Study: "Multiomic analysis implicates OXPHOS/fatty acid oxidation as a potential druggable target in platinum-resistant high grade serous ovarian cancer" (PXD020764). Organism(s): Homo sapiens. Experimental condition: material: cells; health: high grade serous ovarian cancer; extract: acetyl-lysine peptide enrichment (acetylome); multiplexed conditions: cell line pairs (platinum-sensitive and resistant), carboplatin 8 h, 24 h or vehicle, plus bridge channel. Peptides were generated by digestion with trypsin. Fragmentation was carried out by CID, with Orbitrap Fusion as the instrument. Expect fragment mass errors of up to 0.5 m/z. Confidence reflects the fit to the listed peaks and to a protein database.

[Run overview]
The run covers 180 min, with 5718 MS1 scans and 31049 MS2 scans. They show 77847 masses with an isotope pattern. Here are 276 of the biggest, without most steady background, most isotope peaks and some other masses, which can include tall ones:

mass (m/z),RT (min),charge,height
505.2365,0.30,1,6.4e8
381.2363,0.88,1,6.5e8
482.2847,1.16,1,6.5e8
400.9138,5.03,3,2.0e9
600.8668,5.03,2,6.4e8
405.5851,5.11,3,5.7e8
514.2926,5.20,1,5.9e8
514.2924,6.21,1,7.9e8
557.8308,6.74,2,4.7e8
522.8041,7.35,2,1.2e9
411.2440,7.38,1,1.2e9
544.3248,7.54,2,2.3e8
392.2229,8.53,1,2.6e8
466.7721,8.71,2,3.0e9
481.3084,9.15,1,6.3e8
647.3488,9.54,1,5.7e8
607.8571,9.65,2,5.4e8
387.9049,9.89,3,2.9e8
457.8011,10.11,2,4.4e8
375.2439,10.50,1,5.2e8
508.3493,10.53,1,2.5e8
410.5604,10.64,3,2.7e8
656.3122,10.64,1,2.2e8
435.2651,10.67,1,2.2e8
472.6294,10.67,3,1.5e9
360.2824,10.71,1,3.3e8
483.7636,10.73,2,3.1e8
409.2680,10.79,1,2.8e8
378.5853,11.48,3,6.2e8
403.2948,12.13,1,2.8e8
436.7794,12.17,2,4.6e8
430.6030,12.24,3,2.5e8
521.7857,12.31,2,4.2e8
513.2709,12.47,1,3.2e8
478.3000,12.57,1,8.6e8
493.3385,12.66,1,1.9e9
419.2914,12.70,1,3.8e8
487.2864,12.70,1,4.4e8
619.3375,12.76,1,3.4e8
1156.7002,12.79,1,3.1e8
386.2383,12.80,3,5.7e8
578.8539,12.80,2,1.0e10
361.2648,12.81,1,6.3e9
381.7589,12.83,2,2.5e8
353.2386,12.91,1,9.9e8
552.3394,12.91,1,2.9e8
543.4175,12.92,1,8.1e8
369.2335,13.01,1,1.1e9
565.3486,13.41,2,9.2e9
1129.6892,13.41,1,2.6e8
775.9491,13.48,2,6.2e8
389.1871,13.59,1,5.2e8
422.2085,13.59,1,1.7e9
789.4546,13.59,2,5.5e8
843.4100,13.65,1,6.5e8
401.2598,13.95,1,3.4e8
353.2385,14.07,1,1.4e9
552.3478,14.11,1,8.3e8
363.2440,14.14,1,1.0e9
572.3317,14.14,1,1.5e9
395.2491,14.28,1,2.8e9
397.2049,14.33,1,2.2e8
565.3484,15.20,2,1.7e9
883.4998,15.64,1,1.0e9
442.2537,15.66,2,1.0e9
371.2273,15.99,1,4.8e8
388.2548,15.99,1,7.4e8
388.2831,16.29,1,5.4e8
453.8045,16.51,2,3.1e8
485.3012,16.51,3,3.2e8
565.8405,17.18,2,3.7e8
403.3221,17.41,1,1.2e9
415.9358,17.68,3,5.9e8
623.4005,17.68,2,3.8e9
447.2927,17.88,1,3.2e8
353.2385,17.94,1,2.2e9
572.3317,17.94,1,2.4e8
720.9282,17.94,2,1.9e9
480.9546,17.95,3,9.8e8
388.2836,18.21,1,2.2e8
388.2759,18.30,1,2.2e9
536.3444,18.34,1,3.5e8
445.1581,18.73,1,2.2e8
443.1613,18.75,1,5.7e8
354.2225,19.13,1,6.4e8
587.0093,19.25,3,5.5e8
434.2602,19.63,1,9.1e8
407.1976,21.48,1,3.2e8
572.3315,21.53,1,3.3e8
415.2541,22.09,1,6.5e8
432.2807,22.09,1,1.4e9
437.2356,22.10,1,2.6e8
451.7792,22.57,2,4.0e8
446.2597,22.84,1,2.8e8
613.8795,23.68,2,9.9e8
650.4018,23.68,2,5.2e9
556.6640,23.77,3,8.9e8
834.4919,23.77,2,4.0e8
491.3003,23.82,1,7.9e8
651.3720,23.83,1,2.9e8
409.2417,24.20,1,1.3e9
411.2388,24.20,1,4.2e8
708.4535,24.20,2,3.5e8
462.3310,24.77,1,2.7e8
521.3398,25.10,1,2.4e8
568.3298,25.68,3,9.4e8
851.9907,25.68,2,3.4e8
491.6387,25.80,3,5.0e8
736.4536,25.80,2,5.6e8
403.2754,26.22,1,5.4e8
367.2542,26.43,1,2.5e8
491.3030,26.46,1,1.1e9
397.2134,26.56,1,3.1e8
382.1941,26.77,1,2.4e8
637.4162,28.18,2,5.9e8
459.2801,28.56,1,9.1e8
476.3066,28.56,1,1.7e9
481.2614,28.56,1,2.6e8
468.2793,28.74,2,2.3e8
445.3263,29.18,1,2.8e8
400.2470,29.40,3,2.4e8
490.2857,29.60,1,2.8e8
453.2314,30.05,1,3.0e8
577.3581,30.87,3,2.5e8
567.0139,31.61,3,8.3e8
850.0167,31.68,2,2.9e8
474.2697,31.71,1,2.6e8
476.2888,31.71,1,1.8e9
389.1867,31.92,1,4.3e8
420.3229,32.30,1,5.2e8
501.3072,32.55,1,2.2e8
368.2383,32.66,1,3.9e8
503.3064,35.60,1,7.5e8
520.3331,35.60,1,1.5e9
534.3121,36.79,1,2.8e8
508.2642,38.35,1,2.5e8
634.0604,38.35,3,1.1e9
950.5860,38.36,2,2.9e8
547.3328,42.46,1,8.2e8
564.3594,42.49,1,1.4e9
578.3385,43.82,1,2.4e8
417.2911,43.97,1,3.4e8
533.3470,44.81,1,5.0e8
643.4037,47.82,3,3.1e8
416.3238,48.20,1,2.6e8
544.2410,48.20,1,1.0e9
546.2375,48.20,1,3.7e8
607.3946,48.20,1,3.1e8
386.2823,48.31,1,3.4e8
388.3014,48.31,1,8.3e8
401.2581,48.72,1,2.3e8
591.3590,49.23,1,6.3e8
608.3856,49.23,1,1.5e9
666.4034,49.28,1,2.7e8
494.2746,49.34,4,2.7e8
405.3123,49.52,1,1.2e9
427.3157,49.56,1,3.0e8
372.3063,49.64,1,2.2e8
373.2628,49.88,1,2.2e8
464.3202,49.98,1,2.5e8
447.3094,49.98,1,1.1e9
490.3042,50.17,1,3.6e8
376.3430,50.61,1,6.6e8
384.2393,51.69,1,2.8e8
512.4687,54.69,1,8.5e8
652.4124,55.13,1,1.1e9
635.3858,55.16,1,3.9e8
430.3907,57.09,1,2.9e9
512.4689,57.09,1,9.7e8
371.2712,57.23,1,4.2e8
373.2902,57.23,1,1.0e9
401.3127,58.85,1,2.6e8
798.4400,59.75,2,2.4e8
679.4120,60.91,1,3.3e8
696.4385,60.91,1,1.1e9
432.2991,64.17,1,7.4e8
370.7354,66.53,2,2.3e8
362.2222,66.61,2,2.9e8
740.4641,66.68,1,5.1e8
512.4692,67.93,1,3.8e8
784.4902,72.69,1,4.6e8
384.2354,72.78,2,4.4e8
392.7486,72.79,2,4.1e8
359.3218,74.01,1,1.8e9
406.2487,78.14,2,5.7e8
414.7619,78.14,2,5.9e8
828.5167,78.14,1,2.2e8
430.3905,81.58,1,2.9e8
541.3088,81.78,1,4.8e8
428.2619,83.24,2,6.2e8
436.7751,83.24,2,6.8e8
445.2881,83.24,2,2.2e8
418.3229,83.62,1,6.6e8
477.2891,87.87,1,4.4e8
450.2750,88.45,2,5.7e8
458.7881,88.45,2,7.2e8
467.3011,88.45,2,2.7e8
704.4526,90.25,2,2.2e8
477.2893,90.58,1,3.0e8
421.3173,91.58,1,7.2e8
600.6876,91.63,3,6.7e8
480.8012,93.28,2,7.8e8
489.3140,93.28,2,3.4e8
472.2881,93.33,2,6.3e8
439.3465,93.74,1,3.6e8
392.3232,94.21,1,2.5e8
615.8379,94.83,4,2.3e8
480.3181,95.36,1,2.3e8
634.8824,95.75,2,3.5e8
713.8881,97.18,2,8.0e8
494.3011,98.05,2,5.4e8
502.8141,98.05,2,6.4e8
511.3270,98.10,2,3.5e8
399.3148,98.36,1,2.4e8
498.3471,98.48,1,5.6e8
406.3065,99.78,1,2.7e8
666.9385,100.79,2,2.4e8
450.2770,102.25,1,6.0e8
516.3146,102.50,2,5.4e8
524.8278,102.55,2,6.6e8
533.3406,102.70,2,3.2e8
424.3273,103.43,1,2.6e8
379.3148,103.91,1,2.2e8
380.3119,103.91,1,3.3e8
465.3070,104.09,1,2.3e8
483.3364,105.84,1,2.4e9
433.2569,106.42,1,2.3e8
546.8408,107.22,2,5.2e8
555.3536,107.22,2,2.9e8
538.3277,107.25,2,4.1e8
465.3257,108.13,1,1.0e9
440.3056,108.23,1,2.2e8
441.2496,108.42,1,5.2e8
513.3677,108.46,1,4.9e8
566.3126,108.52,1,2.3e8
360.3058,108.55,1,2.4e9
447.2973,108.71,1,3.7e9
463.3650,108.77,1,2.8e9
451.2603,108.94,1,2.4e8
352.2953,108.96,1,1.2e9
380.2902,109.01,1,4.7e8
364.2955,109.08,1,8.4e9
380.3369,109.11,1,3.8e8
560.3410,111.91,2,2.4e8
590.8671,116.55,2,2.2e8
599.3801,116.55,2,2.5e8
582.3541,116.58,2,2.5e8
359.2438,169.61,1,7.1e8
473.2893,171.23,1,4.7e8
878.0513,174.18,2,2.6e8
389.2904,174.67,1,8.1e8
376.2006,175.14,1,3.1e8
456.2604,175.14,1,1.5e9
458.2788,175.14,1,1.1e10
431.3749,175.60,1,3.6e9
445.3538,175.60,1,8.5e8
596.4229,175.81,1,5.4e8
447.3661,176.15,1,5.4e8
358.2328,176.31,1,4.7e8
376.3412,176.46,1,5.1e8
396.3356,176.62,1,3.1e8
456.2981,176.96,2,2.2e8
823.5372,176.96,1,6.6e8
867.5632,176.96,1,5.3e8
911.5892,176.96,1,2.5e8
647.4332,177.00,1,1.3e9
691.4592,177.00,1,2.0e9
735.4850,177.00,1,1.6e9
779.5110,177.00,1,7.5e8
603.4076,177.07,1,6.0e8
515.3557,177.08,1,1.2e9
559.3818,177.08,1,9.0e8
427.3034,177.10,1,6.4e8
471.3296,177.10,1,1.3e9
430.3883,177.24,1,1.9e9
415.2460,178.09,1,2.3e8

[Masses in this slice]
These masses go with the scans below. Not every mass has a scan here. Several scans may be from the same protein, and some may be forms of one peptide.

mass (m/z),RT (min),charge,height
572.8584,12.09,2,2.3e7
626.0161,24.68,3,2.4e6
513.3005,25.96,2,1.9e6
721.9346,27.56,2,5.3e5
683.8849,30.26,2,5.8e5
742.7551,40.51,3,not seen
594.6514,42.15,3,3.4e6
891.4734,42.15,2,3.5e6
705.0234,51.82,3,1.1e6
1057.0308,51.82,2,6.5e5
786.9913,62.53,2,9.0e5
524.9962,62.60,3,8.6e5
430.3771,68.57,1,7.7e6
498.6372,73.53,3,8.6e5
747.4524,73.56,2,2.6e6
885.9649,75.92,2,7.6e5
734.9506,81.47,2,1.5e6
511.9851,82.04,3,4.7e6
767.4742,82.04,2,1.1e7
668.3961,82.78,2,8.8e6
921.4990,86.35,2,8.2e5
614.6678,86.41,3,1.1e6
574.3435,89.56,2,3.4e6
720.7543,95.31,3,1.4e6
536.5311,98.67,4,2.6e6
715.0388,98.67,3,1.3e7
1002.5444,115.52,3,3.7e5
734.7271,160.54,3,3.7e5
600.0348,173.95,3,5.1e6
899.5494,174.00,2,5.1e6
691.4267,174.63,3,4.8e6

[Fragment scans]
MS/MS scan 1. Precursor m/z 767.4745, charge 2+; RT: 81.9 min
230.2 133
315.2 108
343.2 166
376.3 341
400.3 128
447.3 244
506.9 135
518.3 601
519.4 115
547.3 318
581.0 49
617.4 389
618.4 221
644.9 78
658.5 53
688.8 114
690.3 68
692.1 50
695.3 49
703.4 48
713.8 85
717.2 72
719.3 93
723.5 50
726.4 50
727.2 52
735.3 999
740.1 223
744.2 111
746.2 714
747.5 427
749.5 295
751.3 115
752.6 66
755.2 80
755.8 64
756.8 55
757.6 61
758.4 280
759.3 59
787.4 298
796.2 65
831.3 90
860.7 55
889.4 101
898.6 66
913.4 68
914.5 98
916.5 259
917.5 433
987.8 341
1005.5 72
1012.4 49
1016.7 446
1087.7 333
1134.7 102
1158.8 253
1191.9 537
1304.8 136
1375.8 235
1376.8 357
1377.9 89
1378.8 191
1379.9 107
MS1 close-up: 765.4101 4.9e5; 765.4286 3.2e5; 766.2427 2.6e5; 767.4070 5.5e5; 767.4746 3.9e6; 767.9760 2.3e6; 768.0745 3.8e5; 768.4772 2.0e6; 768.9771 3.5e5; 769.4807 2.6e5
Annotation:
m/z 518.3: y3
m/z 1191.9: y9
m/z 1016.7: b7
m/z 917.5: b6
m/z 747.5: b5
m/z 617.4: y4
m/z 987.8: y7
m/z 376.3: y1
m/z 1087.7: b8
m/z 547.3: b3
m/z 787.4: y5
m/z 758.4: parent-H2O^2
m/z 916.5: y6
m/z 1158.8: b9
m/z 447.3: y2
m/z 343.2: b1
m/z 400.3: b2
m/z 315.2: a1
m/z 1134.7: y8
m/z 898.6: y6-H2O
Rank 1: [TMT6plex]-IGFAEK[Acetyl]VAAK[TMT6plex]
Match probability: 99%

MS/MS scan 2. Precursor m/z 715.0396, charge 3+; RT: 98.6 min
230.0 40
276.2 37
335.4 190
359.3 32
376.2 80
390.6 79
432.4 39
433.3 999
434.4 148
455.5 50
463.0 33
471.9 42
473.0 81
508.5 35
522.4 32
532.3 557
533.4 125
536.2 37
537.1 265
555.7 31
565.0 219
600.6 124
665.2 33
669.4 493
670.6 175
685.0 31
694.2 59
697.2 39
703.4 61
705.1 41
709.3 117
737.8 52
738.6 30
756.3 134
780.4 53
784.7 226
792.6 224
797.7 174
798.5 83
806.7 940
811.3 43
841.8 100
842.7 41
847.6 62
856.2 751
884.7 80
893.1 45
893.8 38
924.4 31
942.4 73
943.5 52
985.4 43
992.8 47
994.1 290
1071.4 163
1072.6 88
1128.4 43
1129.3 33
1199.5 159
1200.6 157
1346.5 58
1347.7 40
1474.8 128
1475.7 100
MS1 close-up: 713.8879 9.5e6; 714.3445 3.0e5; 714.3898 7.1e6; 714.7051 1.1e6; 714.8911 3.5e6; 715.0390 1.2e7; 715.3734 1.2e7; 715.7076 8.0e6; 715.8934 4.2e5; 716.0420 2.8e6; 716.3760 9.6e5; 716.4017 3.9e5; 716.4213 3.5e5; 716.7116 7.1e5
Annotation:
m/z 433.3: y2
m/z 806.7: b11^2
m/z 856.2: b12^2
m/z 532.3: y3
m/z 669.4: y4
m/z 537.1: y8^2
m/z 565.0: b7^2
m/z 335.4: y4^2 or b3^2
m/z 670.6: y4 isotope
m/z 1071.4: b6
m/z 1199.5: b8
m/z 434.4: y2 isotope
m/z 756.3: b4
m/z 1474.8: y11
m/z 533.4: y3 isotope
m/z 709.3: parent-H2O^3
m/z 1475.7: y11 isotope
m/z 473.0: y6^2
m/z 376.2: y1
m/z 884.7: b13^2 or y13-NH3^2
m/z 942.4: b5
m/z 694.2: y10^2
m/z 1346.5: b9
m/z 780.4: y5-NH3
m/z 943.5: b5 isotope
m/z 893.1: y13^2
m/z 811.3: y12^2
m/z 508.5: y7^2
m/z 924.4: b5-H2O
m/z 555.7: b7-H2O^2
Rank 1: [TMT6plex]-EYFSWEGAFQHVGK[TMT6plex]
Match probability: 99%

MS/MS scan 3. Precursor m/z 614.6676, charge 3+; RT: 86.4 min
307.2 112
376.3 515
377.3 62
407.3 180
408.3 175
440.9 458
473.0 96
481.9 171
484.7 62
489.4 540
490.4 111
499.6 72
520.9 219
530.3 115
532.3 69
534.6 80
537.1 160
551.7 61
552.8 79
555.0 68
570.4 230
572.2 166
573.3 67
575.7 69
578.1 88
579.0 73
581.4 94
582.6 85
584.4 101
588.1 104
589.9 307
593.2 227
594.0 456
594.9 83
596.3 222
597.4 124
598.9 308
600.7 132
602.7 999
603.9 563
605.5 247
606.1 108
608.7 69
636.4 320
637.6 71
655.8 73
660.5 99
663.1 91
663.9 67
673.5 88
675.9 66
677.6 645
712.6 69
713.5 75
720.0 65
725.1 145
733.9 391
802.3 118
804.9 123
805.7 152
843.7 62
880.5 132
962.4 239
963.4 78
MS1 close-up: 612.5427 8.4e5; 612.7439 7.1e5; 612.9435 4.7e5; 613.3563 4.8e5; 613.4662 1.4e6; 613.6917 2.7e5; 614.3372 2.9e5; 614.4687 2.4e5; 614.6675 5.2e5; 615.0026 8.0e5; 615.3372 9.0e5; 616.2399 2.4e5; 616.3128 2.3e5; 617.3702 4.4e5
Annotation:
m/z 677.6: b9^2
m/z 489.4: y2
m/z 376.3: y1
m/z 440.9: y5^2
m/z 733.9: b10^2
m/z 636.4: y3
m/z 962.4: b6
m/z 520.9: y6^2
m/z 481.9: b6^2
m/z 880.5: y5
m/z 802.3: b5
m/z 530.3: b7^2
m/z 490.4: y2 isotope
m/z 673.5: b4
m/z 963.4: b6 isotope
m/z 377.3: y1 isotope
Rank 1: [TMT6plex]-TGDK[Acetyl]EC[Carbamidomethyl]PFFIK[TMT6plex]
Match probability: 99%

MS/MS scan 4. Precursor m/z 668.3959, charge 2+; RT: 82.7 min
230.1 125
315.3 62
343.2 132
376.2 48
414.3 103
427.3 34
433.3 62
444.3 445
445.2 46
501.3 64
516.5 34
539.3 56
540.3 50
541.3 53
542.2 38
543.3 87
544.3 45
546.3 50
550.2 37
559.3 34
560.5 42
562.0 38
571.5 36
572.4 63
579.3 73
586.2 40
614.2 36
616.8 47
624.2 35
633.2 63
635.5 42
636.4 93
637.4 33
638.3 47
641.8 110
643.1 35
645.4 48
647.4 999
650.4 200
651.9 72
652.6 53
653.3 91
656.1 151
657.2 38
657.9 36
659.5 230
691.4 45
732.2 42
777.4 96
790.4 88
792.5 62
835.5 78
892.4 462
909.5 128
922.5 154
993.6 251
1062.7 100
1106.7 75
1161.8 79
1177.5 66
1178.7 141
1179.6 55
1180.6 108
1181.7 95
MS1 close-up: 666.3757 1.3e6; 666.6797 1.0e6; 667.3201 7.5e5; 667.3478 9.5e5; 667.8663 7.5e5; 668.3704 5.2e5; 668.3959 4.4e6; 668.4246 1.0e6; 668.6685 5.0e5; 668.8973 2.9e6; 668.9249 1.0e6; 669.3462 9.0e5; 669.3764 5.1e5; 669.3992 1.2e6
Annotation:
m/z 892.4: b6
m/z 444.3: y3
m/z 993.6: y8
m/z 659.5: parent-H2O^2
m/z 922.5: y7
m/z 343.2: b1
m/z 414.3: b2
m/z 1062.7: b7
m/z 777.4: b5
m/z 636.4: a4
m/z 1161.8: b8
m/z 835.5: y6
m/z 501.3: b3
m/z 315.3: a1
m/z 541.3: y4-H2O
m/z 445.2: y3 isotope
m/z 559.3: y4
m/z 427.3: y3-NH3
Rank 1: [TMT6plex]-LASYLDK[Acetyl]VR
Match probability: 99%

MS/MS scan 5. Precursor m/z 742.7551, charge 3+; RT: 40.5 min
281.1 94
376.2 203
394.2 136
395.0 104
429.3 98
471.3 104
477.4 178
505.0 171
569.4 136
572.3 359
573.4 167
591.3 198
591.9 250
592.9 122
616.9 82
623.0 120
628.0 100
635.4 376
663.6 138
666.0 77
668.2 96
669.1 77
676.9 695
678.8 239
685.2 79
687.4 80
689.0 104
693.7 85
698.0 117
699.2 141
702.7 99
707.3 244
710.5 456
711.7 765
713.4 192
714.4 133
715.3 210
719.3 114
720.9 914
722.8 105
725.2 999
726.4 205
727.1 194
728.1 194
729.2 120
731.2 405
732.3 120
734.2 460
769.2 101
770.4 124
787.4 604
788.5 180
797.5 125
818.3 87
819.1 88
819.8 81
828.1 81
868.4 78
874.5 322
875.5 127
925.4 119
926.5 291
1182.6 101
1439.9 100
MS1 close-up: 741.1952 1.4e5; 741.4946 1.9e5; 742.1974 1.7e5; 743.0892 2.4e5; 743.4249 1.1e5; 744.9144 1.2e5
Annotation:
m/z 720.9: b10^2
m/z 676.9: b9^2
m/z 787.4: y5
m/z 572.3: b3
m/z 874.5: y6
m/z 591.9: b8^2
m/z 715.3: y10^2
m/z 376.2: y1
m/z 591.3: y3
m/z 788.5: y5 isotope
m/z 477.4: y2 or y10^3
m/z 573.4: b3 isotope
m/z 394.2: y5^2
m/z 797.5: b5
m/z 770.4: y11-H2O^2 or y5-NH3
m/z 925.4: b6
m/z 471.3: b2
m/z 1182.6: b8
m/z 1439.9: b10
m/z 818.3: b12^2
m/z 828.1: y12^2
Rank 1: [TMT6plex]-QITPQQQEK[Acetyl]SPVNTK[TMT6plex]
Match probability: 99%

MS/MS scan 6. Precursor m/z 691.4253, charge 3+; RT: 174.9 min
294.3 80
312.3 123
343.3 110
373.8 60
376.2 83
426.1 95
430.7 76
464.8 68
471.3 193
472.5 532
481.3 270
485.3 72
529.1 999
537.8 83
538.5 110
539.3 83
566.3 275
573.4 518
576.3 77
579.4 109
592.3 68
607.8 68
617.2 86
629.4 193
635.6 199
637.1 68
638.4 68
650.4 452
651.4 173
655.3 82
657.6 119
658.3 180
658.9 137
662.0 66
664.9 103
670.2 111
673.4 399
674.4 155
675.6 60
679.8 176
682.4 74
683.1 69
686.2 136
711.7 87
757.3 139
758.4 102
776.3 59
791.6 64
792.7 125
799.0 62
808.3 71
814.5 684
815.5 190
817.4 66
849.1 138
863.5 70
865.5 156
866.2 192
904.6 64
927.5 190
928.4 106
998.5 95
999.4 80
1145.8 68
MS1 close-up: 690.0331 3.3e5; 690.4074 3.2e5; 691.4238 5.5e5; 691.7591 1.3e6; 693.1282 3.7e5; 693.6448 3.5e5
Annotation:
m/z 529.1: b8-H2O^2
m/z 814.5: y7
m/z 573.4: b9^2
m/z 650.4: b4
m/z 815.5: y7 isotope
m/z 927.5: y8
m/z 658.3: b11^2
m/z 651.4: b4 isotope
m/z 865.5: y16^2
m/z 757.3: y6
m/z 686.2: y5
m/z 312.3: y2
m/z 343.3: b1
m/z 928.4: y8 isotope
m/z 998.5: y9
m/z 426.1: y3
m/z 537.8: b8^2
m/z 294.3: y2-H2O
m/z 1145.8: b9
Rank 1: [TMT6plex]-LPPLPLTLALGAFLNHR
Match probability: 99%

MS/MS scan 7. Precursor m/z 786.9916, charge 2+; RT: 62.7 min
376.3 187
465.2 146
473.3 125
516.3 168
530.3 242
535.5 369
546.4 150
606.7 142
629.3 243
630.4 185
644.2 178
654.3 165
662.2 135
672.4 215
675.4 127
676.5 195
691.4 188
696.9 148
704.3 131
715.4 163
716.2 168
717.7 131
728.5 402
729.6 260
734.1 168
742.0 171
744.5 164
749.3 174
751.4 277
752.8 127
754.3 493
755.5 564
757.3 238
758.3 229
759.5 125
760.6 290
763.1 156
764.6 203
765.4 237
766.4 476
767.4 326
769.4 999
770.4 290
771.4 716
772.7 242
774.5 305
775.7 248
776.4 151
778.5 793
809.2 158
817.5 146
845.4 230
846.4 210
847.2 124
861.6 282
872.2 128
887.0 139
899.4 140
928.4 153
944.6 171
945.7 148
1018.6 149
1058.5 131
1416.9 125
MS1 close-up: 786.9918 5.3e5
Annotation:
m/z 771.4: y4-NH3
m/z 728.5: b5
m/z 629.3: b4
m/z 845.4: y5
m/z 376.3: y1
m/z 944.6: y6
m/z 516.3: b3
m/z 546.4: y2
m/z 675.4: y3
Rank 1: [TMT6plex]-ASQLVGIEK[Acetyl]K[TMT6plex]
Match probability: 95%

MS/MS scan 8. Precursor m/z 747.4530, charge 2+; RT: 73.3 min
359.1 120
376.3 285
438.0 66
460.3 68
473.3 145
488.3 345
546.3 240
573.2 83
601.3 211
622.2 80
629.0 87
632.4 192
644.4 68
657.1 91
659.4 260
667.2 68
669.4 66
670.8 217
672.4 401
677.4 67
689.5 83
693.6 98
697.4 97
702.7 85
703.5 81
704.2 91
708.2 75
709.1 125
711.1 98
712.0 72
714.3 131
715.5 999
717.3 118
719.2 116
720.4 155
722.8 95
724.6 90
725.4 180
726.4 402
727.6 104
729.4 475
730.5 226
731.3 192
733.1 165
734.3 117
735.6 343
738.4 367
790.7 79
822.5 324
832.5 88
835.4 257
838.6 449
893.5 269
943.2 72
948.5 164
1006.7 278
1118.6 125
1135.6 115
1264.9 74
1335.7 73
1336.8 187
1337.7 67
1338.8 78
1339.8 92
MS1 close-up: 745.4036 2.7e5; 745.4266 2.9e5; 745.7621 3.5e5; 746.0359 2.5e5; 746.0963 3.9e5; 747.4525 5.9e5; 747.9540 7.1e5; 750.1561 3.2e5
Annotation:
m/z 672.4: b4
m/z 738.4: parent-H2O^2
m/z 488.3: b2
m/z 822.5: y4
m/z 376.3: y1
m/z 1006.7: y6
m/z 893.5: y5
m/z 659.4: y3
m/z 835.4: b5
m/z 546.3: y2
m/z 601.3: b3
m/z 948.5: b6
m/z 1118.6: b7
m/z 359.1: b1
m/z 1135.6: y7
m/z 644.4: a4
m/z 460.3: a2
Rank 1: [TMT6plex]-EELAYLK[Acetyl]K[TMT6plex]
Match probability: 99%

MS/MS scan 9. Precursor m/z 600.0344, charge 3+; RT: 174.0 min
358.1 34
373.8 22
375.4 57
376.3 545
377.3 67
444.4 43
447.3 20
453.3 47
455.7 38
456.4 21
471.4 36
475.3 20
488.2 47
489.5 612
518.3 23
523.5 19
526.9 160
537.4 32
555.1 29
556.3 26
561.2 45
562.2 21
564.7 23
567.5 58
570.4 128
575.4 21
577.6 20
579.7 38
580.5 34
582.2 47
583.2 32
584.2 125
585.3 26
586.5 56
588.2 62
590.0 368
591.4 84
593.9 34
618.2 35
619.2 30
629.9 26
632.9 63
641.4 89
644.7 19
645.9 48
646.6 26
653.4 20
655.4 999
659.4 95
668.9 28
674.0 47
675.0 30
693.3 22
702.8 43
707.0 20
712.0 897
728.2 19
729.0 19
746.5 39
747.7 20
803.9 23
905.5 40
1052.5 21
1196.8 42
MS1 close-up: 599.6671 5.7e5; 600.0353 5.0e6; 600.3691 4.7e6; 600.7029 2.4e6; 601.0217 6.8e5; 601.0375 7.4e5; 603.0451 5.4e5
Annotation:
m/z 655.4: b10^2
m/z 712.0: b11^2
m/z 489.5: y2
m/z 376.3: y1
m/z 590.0: b9-H2O^2
m/z 526.9: b7^2
m/z 570.4: b8^2
m/z 584.2: y3-H2O
m/z 659.4: y4
m/z 641.4: y4-H2O
m/z 377.3: y1 isotope
m/z 1196.8: b9
m/z 905.5: b6
m/z 746.5: y5
m/z 585.3: y3-H2O isotope
m/z 1052.5: b7
m/z 747.7: y5 isotope
Rank 1: [TMT6plex]-QLFSSLFSGILK[TMT6plex]
Match probability: 99%

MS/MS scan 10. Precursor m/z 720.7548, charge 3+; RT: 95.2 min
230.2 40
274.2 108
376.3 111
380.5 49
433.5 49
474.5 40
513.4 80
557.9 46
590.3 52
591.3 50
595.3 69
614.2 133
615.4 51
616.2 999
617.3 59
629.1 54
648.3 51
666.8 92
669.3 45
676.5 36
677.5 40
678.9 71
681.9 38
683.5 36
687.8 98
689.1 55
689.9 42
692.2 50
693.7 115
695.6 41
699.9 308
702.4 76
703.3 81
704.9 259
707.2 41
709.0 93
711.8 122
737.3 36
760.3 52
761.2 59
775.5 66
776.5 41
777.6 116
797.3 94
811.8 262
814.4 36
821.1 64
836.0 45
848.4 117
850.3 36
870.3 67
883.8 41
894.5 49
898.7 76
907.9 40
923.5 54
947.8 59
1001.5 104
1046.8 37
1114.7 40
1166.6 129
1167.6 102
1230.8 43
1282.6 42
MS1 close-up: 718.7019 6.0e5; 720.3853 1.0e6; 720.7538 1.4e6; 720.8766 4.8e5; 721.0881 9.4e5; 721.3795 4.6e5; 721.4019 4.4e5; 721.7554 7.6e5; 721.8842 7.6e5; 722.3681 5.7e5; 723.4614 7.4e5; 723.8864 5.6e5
Annotation:
m/z 614.2: y3
m/z 777.6: y4
m/z 693.7: y9^2
m/z 376.3: y1
m/z 1001.5: b7
m/z 513.4: y2
m/z 775.5: b5
m/z 615.4: y3 isotope
m/z 836.0: y12^2
m/z 1114.7: b8
m/z 1046.8: y6
Rank 1: [TMT6plex]-LFTPSPEIVK[Acetyl]YTHK[TMT6plex]
Match probability: 99%

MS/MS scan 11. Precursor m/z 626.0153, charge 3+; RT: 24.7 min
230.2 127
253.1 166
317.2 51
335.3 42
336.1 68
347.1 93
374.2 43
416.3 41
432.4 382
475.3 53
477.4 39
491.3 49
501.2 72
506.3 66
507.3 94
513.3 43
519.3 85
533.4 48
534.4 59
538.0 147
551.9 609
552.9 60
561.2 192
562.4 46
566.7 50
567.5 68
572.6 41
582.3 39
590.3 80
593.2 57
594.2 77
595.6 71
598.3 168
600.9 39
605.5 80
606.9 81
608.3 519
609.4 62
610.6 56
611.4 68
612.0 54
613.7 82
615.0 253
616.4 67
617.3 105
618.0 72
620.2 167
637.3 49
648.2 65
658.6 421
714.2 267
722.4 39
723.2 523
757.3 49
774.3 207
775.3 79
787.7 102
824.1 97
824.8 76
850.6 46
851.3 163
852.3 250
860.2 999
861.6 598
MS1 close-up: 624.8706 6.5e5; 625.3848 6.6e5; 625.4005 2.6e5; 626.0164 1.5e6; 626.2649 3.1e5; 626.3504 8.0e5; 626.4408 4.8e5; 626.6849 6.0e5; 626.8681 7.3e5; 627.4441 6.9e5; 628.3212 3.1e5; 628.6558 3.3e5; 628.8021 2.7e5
Annotation:
m/z 551.9: b6^2
m/z 723.2: y10^2
m/z 658.6: y9^2
m/z 432.4: b2 or y3-H2O
m/z 615.0: y8^2
m/z 774.3: y6
m/z 561.2: b3
m/z 851.3: b11^2
m/z 787.7: b10^2
m/z 775.3: y6 isotope
m/z 648.2: b4
m/z 317.2: b1
Rank 1: [TMT6plex]-SDESPK[TMT6plex]PGK[Acetyl]FQR
Match probability: 99%

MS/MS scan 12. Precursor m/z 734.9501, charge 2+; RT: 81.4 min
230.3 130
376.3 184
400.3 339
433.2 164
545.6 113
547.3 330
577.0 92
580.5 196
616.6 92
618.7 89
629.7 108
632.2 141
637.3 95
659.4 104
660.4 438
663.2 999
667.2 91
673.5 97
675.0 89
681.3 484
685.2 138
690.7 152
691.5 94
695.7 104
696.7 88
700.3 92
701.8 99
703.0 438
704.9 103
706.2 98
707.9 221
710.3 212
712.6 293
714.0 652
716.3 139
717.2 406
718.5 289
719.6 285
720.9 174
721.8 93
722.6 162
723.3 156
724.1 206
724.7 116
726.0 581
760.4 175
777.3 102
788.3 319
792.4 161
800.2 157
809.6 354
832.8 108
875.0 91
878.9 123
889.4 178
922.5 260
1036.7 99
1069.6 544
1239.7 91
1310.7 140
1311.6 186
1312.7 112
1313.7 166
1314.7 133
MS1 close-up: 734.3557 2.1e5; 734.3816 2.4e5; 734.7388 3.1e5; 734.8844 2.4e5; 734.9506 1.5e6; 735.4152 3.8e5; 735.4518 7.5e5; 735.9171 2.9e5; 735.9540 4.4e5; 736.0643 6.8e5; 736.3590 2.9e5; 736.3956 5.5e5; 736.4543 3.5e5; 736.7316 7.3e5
Annotation:
m/z 726.0: parent-H2O^2
m/z 1069.6: y7
m/z 681.3: y4
m/z 660.4: b3
m/z 809.6: y5
m/z 400.3: b1
m/z 547.3: b2
m/z 788.3: b4
m/z 922.5: y6
m/z 580.5: y3
m/z 376.3: y1
m/z 889.4: b5
m/z 433.2: y2
m/z 792.4: y5-NH3
m/z 1036.7: b6
Rank 1: [TMT6plex]-K[Acetyl]FIQTFGK[TMT6plex]
Match probability: 99%

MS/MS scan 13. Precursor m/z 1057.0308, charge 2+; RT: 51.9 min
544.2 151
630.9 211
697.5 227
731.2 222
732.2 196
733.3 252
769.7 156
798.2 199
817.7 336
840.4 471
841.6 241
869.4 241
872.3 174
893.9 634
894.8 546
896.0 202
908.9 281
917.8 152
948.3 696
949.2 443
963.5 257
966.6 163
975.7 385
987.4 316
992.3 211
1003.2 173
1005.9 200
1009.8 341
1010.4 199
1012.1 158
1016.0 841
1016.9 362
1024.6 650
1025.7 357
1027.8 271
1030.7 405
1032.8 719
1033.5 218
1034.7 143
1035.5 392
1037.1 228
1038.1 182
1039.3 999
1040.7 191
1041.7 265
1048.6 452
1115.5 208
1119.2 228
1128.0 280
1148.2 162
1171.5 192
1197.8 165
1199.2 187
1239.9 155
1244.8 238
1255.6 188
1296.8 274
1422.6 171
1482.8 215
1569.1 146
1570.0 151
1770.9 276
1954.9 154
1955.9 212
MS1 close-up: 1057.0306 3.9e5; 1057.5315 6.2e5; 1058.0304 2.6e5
Annotation:
m/z 817.7: b6
m/z 987.4: b7
m/z 1770.9: y15
m/z 1296.8: y10
m/z 869.4: y7
m/z 1244.8: b9
m/z 697.5: y5
m/z 1482.8: y12
m/z 1115.5: b8
m/z 544.2: b3
Rank 1: [TMT6plex]-INSSSVK[Acetyl]QEATFC[Carbamidomethyl]SQR
Match probability: 99%

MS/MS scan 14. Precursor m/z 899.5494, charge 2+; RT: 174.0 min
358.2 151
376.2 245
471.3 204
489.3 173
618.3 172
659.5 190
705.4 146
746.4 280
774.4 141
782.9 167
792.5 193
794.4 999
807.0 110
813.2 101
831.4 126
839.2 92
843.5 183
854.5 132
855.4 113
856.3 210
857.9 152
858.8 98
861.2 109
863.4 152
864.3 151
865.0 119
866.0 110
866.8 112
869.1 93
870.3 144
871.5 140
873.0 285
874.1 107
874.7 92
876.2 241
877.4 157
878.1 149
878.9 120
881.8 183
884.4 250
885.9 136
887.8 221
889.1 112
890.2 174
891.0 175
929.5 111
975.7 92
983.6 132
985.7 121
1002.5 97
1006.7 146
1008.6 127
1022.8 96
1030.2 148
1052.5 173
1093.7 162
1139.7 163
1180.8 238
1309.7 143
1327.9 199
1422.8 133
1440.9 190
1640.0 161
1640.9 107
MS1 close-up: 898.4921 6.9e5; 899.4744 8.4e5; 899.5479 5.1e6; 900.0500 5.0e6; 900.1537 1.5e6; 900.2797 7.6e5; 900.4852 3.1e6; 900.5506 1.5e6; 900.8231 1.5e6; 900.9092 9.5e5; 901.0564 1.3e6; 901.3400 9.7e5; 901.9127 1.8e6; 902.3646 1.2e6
Same neutral mass as scan 9, in a different charge state and at about the same time. Recurring here: that scan's b7, y1, y2, y4 and y5.
Annotation:
m/z 746.4: y5
m/z 376.2: y1
m/z 1180.8: y9
m/z 471.3: b2
m/z 1327.9: y10
m/z 792.5: b5
m/z 659.5: y4
m/z 1440.9: y11
m/z 1052.5: b7
m/z 489.3: y2
m/z 618.3: b3
m/z 1139.7: b8
m/z 1093.7: y8
m/z 358.2: b1
m/z 705.4: b4
m/z 1006.7: y7
m/z 1309.7: b10
m/z 774.4: b5-H2O
m/z 1422.8: b11
Rank 1: [TMT6plex]-QLFSSLFSGILK[TMT6plex]
Match probability: 99%

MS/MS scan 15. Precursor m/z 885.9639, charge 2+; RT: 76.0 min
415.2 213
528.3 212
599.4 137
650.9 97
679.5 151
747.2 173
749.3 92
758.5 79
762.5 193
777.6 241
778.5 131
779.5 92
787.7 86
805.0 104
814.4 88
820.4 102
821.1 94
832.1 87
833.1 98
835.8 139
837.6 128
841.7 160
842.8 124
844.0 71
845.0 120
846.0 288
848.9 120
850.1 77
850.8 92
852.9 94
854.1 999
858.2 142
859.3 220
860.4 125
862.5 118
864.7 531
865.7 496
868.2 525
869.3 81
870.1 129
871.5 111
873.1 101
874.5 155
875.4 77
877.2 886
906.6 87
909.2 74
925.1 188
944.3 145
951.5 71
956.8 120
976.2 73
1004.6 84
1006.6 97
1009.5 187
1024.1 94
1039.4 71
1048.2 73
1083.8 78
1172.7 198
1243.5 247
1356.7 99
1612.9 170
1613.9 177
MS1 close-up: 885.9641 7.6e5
Annotation:
m/z 877.2: parent-H2O^2
m/z 1243.5: y10
m/z 415.2: b2
m/z 528.3: b3
m/z 1172.7: y9
m/z 762.5: b5
m/z 1009.5: y8
m/z 747.2: y6
m/z 599.4: b4
m/z 1356.7: y11
m/z 1006.6: b7-H2O
Rank 1: [TMT6plex]-NAIAYYVSNEELR
Match probability: 99%

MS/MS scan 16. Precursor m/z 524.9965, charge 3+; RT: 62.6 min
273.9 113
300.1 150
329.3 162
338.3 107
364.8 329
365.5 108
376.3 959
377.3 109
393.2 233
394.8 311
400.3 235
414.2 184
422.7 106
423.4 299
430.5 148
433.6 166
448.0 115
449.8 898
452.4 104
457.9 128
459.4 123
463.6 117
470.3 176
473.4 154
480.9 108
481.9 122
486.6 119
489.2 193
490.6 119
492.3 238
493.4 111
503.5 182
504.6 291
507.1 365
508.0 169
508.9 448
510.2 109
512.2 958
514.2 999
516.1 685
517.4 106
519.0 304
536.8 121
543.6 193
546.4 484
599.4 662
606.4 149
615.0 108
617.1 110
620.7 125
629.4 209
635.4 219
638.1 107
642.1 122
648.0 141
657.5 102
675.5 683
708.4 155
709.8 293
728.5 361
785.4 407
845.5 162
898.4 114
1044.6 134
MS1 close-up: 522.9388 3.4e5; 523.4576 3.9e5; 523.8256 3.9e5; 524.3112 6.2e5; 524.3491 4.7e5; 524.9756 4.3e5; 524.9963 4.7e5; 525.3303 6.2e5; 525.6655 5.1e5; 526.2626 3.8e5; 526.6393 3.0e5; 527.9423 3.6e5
The same neutral mass as scan 7, at another charge and at about the same time. Recurring here: that scan's b4, b5, y1, y2, y3 and y5.
Annotation:
m/z 514.2: b8^2
m/z 376.3: y1
m/z 449.8: b7^2
m/z 675.5: y3
m/z 599.4: b9^2
m/z 546.4: y2
m/z 785.4: b6
m/z 728.5: b5
m/z 364.8: b5^2
m/z 394.8: y4^2
m/z 519.0: parent-H2O^3
m/z 423.4: y5^2
m/z 393.2: b6^2
m/z 629.4: b4
m/z 845.5: y5
m/z 273.9: y2^2
m/z 377.3: y1 isotope
m/z 338.3: y3^2
Rank 1: [TMT6plex]-ASQLVGIEK[Acetyl]K[TMT6plex]
Match probability: 99%

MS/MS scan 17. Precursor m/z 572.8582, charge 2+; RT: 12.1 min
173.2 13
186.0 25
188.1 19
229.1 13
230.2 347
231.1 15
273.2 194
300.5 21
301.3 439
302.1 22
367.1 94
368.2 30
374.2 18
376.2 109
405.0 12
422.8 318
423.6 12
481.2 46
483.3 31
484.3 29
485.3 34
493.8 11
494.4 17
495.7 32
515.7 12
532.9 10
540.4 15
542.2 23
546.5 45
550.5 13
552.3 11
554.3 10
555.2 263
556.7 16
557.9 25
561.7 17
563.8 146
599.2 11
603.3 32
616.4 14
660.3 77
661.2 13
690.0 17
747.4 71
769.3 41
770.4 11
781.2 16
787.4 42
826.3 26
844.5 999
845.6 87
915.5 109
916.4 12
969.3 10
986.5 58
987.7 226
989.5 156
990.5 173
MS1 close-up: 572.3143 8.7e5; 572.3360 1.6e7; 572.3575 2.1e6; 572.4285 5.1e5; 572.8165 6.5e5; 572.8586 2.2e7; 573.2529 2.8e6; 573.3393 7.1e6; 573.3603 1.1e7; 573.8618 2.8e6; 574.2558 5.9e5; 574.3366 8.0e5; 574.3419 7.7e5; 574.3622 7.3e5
Annotation:
m/z 844.5: y6
m/z 301.3: b1
m/z 422.8: y6^2
m/z 273.2: a1
m/z 563.8: parent-H2O^2
m/z 376.2: y1
m/z 845.6: y6 isotope
m/z 660.3: y4
m/z 747.4: y5
m/z 546.5: y2
m/z 769.3: b6
m/z 485.3: b3
m/z 603.3: y3
m/z 542.2: b4
m/z 661.2: y4 isotope
m/z 770.4: b6 isotope
Rank 1: [TMT6plex]-APSGGK[Acetyl]K[TMT6plex]
Match probability: 99%

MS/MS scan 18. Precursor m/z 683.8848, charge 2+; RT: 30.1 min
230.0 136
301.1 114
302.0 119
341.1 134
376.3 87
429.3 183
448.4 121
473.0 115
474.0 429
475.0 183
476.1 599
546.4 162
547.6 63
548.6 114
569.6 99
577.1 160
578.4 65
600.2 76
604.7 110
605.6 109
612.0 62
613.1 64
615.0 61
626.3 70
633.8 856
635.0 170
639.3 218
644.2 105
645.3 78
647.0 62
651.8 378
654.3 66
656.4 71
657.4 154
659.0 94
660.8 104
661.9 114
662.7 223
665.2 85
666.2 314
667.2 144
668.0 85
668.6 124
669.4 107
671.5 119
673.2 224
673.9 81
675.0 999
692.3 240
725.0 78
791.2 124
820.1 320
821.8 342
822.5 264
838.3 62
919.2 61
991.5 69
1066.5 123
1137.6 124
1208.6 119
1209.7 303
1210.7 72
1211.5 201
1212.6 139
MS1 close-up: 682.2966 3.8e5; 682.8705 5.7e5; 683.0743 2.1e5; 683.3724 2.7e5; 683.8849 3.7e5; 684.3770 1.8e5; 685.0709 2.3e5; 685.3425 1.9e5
Annotation:
m/z 675.0: parent-H2O^2
m/z 692.3: b4
m/z 546.4: y2
m/z 577.1: b3
m/z 657.4: y3-H2O
m/z 1066.5: y6
m/z 448.4: b2
m/z 301.1: b1
m/z 376.3: y1
m/z 991.5: b6
Rank 1: [TMT6plex]-AFEDEK[Acetyl]K[TMT6plex]
Match probability: 99%

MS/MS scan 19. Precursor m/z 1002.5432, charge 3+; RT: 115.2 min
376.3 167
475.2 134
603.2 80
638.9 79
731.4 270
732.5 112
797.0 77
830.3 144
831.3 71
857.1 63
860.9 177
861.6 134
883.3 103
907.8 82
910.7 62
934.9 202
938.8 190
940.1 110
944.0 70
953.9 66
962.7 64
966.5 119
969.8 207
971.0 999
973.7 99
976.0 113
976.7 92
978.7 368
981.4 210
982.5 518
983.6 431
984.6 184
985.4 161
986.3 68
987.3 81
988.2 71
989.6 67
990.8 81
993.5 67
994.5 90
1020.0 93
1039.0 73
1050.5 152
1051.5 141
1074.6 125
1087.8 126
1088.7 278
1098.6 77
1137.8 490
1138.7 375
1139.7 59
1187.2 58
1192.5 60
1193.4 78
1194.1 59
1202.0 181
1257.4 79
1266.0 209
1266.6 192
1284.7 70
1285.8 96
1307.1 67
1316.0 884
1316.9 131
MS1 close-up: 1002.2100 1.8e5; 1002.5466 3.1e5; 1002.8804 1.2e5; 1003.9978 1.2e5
Annotation:
m/z 1316.0: b22^2
m/z 982.5: b7
m/z 1137.8: y8 or b19^2
m/z 978.7: b16^2
m/z 1088.7: b18^2 or y18-H2O^2
m/z 731.4: y4
m/z 1266.0: b21^2
m/z 934.9: b15^2
m/z 1202.0: b20^2
m/z 376.3: y1
m/z 1050.5: y7
m/z 830.3: y5
m/z 861.6: b14^2
m/z 475.2: y2
m/z 883.3: b6
m/z 907.8: y14^2
m/z 603.2: y3
m/z 797.0: b13^2
m/z 831.3: y5 isotope
m/z 1284.7: y9
m/z 993.5: y6
m/z 857.1: y13^2
m/z 1192.5: b9
Rank 1: [TMT6plex]-THTQDAVPLTLGQ[Deamidated]EFSGYVQQVK[TMT6plex]
Match probability: 75%
Lower-ranked matches: [TMT6plex]-THTQ[Deamidated]DAVPLTLGQEFSGYVQQVK[TMT6plex] (10%); [TMT6plex]-THTQDAVPLTLGQEFSGYVQQVK[TMT6plex] at M+1 (5%)

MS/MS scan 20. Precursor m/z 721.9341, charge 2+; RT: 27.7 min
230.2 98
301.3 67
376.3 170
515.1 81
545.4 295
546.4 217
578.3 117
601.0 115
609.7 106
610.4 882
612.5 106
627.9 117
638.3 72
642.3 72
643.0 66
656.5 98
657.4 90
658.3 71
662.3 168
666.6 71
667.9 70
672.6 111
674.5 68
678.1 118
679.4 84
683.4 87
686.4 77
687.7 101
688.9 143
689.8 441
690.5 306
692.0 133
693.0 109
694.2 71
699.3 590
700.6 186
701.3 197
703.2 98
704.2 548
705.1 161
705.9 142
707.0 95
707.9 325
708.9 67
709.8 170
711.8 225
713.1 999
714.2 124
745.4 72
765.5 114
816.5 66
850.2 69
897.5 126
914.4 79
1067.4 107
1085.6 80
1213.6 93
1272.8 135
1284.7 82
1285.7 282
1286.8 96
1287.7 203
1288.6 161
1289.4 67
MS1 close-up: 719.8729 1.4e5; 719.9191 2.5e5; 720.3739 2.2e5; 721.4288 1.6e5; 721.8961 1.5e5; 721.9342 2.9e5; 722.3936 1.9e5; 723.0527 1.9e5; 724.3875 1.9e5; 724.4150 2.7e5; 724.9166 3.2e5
Annotation: no assignments
Rank 1: unidentified

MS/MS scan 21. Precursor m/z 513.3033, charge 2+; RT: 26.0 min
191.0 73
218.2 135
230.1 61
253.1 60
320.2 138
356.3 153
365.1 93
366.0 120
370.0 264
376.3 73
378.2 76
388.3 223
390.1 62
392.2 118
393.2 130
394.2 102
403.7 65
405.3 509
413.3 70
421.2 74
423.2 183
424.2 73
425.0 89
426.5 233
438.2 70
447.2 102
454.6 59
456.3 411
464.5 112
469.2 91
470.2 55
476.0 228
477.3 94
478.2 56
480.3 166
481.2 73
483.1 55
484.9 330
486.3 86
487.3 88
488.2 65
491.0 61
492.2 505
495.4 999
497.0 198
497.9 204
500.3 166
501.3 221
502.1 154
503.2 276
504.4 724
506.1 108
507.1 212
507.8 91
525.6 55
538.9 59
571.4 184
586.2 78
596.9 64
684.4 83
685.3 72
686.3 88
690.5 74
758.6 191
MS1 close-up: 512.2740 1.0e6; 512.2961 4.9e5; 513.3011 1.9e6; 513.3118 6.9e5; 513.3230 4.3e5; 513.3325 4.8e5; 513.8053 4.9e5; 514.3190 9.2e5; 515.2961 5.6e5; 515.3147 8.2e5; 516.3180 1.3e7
Annotation: no assignments
Rank 1: none found

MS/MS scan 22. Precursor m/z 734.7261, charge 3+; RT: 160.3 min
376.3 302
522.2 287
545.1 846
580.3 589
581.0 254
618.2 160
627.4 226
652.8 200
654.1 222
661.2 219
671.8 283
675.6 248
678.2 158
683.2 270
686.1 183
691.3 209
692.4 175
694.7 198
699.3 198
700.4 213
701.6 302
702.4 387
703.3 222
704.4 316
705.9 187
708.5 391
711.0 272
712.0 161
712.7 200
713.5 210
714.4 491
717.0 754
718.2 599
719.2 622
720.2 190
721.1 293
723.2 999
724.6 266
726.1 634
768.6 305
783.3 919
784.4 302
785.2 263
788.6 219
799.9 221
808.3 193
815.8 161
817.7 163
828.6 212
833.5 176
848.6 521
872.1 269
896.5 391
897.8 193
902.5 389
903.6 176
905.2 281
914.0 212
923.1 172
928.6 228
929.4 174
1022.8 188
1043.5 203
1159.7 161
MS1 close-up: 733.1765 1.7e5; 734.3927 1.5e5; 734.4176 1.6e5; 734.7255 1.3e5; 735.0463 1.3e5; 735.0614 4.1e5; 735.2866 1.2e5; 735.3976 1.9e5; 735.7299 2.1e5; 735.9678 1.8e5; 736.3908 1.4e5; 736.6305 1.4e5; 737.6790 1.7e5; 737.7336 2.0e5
Annotation:
m/z 783.3: y7
m/z 726.1: y6
m/z 580.3: b9^2
m/z 896.5: y8
m/z 902.5: b7
m/z 701.6: b11-H2O^2
m/z 784.4: y7 isotope
m/z 522.2: y9^2
m/z 627.4: y5
m/z 654.1: b10^2
m/z 788.6: b13^2 or b6
m/z 1043.5: y9
m/z 903.6: b7 isotope
m/z 1159.7: b9
m/z 618.2: b4
Rank 1: [TMT6plex]-AFLGGLNWAFIGVDEAHR
Match probability: 99%

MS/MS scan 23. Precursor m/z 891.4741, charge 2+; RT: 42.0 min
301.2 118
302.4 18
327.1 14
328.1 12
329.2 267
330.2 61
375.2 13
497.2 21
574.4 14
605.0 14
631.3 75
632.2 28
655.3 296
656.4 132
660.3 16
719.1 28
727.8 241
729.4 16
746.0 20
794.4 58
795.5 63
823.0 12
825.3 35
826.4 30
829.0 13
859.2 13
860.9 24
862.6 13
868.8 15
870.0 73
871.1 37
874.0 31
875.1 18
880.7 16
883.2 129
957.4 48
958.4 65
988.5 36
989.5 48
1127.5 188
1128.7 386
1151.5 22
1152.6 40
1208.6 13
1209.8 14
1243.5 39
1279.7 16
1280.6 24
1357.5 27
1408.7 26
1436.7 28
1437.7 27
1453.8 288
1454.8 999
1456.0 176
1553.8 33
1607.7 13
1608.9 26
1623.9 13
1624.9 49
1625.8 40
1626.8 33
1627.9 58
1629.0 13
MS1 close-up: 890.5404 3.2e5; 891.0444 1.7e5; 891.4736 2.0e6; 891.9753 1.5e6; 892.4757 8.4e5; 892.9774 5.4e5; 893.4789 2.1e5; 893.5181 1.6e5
Annotation:
m/z 655.3: b4
m/z 1453.8: y12
m/z 329.2: b1
m/z 727.8: y12^2
m/z 1127.5: y9
m/z 656.4: b4 isotope
m/z 883.2: parent-NH3^2
m/z 301.2: a1
m/z 631.3: y6
m/z 794.4: y7
m/z 957.4: y8
m/z 988.5: b6
m/z 825.3: b5
m/z 1436.7: y12-NH3
m/z 632.2: y6 isotope
m/z 1437.7: y12-NH3 isotope
m/z 1151.5: b7
m/z 1279.7: b9
m/z 1208.6: b8
m/z 375.2: y3
Rank 1: [TMT6plex]-VPNDK[Acetyl]YYGAQTVR
Match probability: 99%

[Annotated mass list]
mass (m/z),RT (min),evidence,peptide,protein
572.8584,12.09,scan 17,[TMT6plex]-APSGGK[Acetyl]K[TMT6plex],H2AX
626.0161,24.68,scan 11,[TMT6plex]-SDESPK[TMT6plex]PGK[Acetyl]FQR,ANLN
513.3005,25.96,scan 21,unlabelled,-
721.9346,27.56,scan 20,unlabelled,-
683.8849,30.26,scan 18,[TMT6plex]-AFEDEK[Acetyl]K[TMT6plex],PA2G4
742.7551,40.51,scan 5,[TMT6plex]-QITPQQQEK[Acetyl]SPVNTK[TMT6plex],PRKDC
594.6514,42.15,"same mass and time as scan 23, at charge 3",[TMT6plex]-VPNDK[Acetyl]YYGAQTVR,FH
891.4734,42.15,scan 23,[TMT6plex]-VPNDK[Acetyl]YYGAQTVR,FH
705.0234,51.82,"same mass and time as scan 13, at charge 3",[TMT6plex]-INSSSVK[Acetyl]QEATFC[Carbamidomethyl]SQR,ANLN
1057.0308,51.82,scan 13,[TMT6plex]-INSSSVK[Acetyl]QEATFC[Carbamidomethyl]SQR,ANLN
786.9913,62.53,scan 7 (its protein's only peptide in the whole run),[TMT6plex]-ASQLVGIEK[Acetyl]K[TMT6plex],UBE2T (rests on one peptide)
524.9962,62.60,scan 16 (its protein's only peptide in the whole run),[TMT6plex]-ASQLVGIEK[Acetyl]K[TMT6plex],UBE2T (rests on one peptide)
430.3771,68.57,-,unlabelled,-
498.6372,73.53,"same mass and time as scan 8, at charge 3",[TMT6plex]-EELAYLK[Acetyl]K[TMT6plex],KRT19 (or a close relative)
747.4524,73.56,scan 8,[TMT6plex]-EELAYLK[Acetyl]K[TMT6plex],KRT19 (or a close relative)
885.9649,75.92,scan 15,[TMT6plex]-NAIAYYVSNEELR,EEF1G
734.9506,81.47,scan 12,[TMT6plex]-K[Acetyl]FIQTFGK[TMT6plex],PRKDC
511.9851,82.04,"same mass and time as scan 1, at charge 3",[TMT6plex]-IGFAEK[Acetyl]VAAK[TMT6plex],FH
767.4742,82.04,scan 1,[TMT6plex]-IGFAEK[Acetyl]VAAK[TMT6plex],FH
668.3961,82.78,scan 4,[TMT6plex]-LASYLDK[Acetyl]VR,KRT19 (or a close relative)
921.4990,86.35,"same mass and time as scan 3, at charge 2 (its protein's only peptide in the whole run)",[TMT6plex]-TGDK[Acetyl]EC[Carbamidomethyl]PFFIK[TMT6plex],RP9 (rests on one peptide)
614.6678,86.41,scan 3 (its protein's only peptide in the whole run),[TMT6plex]-TGDK[Acetyl]EC[Carbamidomethyl]PFFIK[TMT6plex],RP9 (rests on one peptide)
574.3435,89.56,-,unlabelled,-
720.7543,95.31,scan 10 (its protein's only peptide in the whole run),[TMT6plex]-LFTPSPEIVK[Acetyl]YTHK[TMT6plex],PNPT1 (rests on one peptide)
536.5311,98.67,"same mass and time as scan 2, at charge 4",[TMT6plex]-EYFSWEGAFQHVGK[TMT6plex],EEF1G
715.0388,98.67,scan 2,[TMT6plex]-EYFSWEGAFQHVGK[TMT6plex],EEF1G
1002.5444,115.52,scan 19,[TMT6plex]-THTQDAVPLTLGQ[Deamidated]EFSGYVQQVK[TMT6plex] (modification uncertain),FH
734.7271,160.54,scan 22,[TMT6plex]-AFLGGLNWAFIGVDEAHR,CHD1
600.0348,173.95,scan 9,[TMT6plex]-QLFSSLFSGILK[TMT6plex],PRKDC
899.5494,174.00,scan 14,[TMT6plex]-QLFSSLFSGILK[TMT6plex],PRKDC
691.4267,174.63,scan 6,[TMT6plex]-LPPLPLTLALGAFLNHR,TOMM40

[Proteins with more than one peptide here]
- Scans 1, 19 and 23: 3 peptides of Fumarate hydratase, mitochondrial (FH, P07954). These scans cover residues 62-74, 234-256 and 287-296 of its 510 residues.
- Scans 2 and 15: 2 peptides of Elongation factor 1-gamma (EEF1G, P26641). These scans cover residues 73-85 and 415-428 of its 437 residues.
- Scans 4 and 8: 2 peptides of Keratin, type I cytoskeletal 19 (KRT19, P08727). These scans cover residues 91-99 and 209-216 of its 400 residues. Each could also come from a close relative.
- Scans 5, 9, 12 and 14: 3 peptides of DNA-dependent protein kinase catalytic subunit (PRKDC, P78527). These scans cover residues 1043-1057, 2807-2818 and 3631-3638 of its 4128 residues.
- Scans 11 and 13: 2 peptides of Anillin (ANLN, Q9NQW6). These scans cover residues 248-263 and 639-650 of its 1124 residues.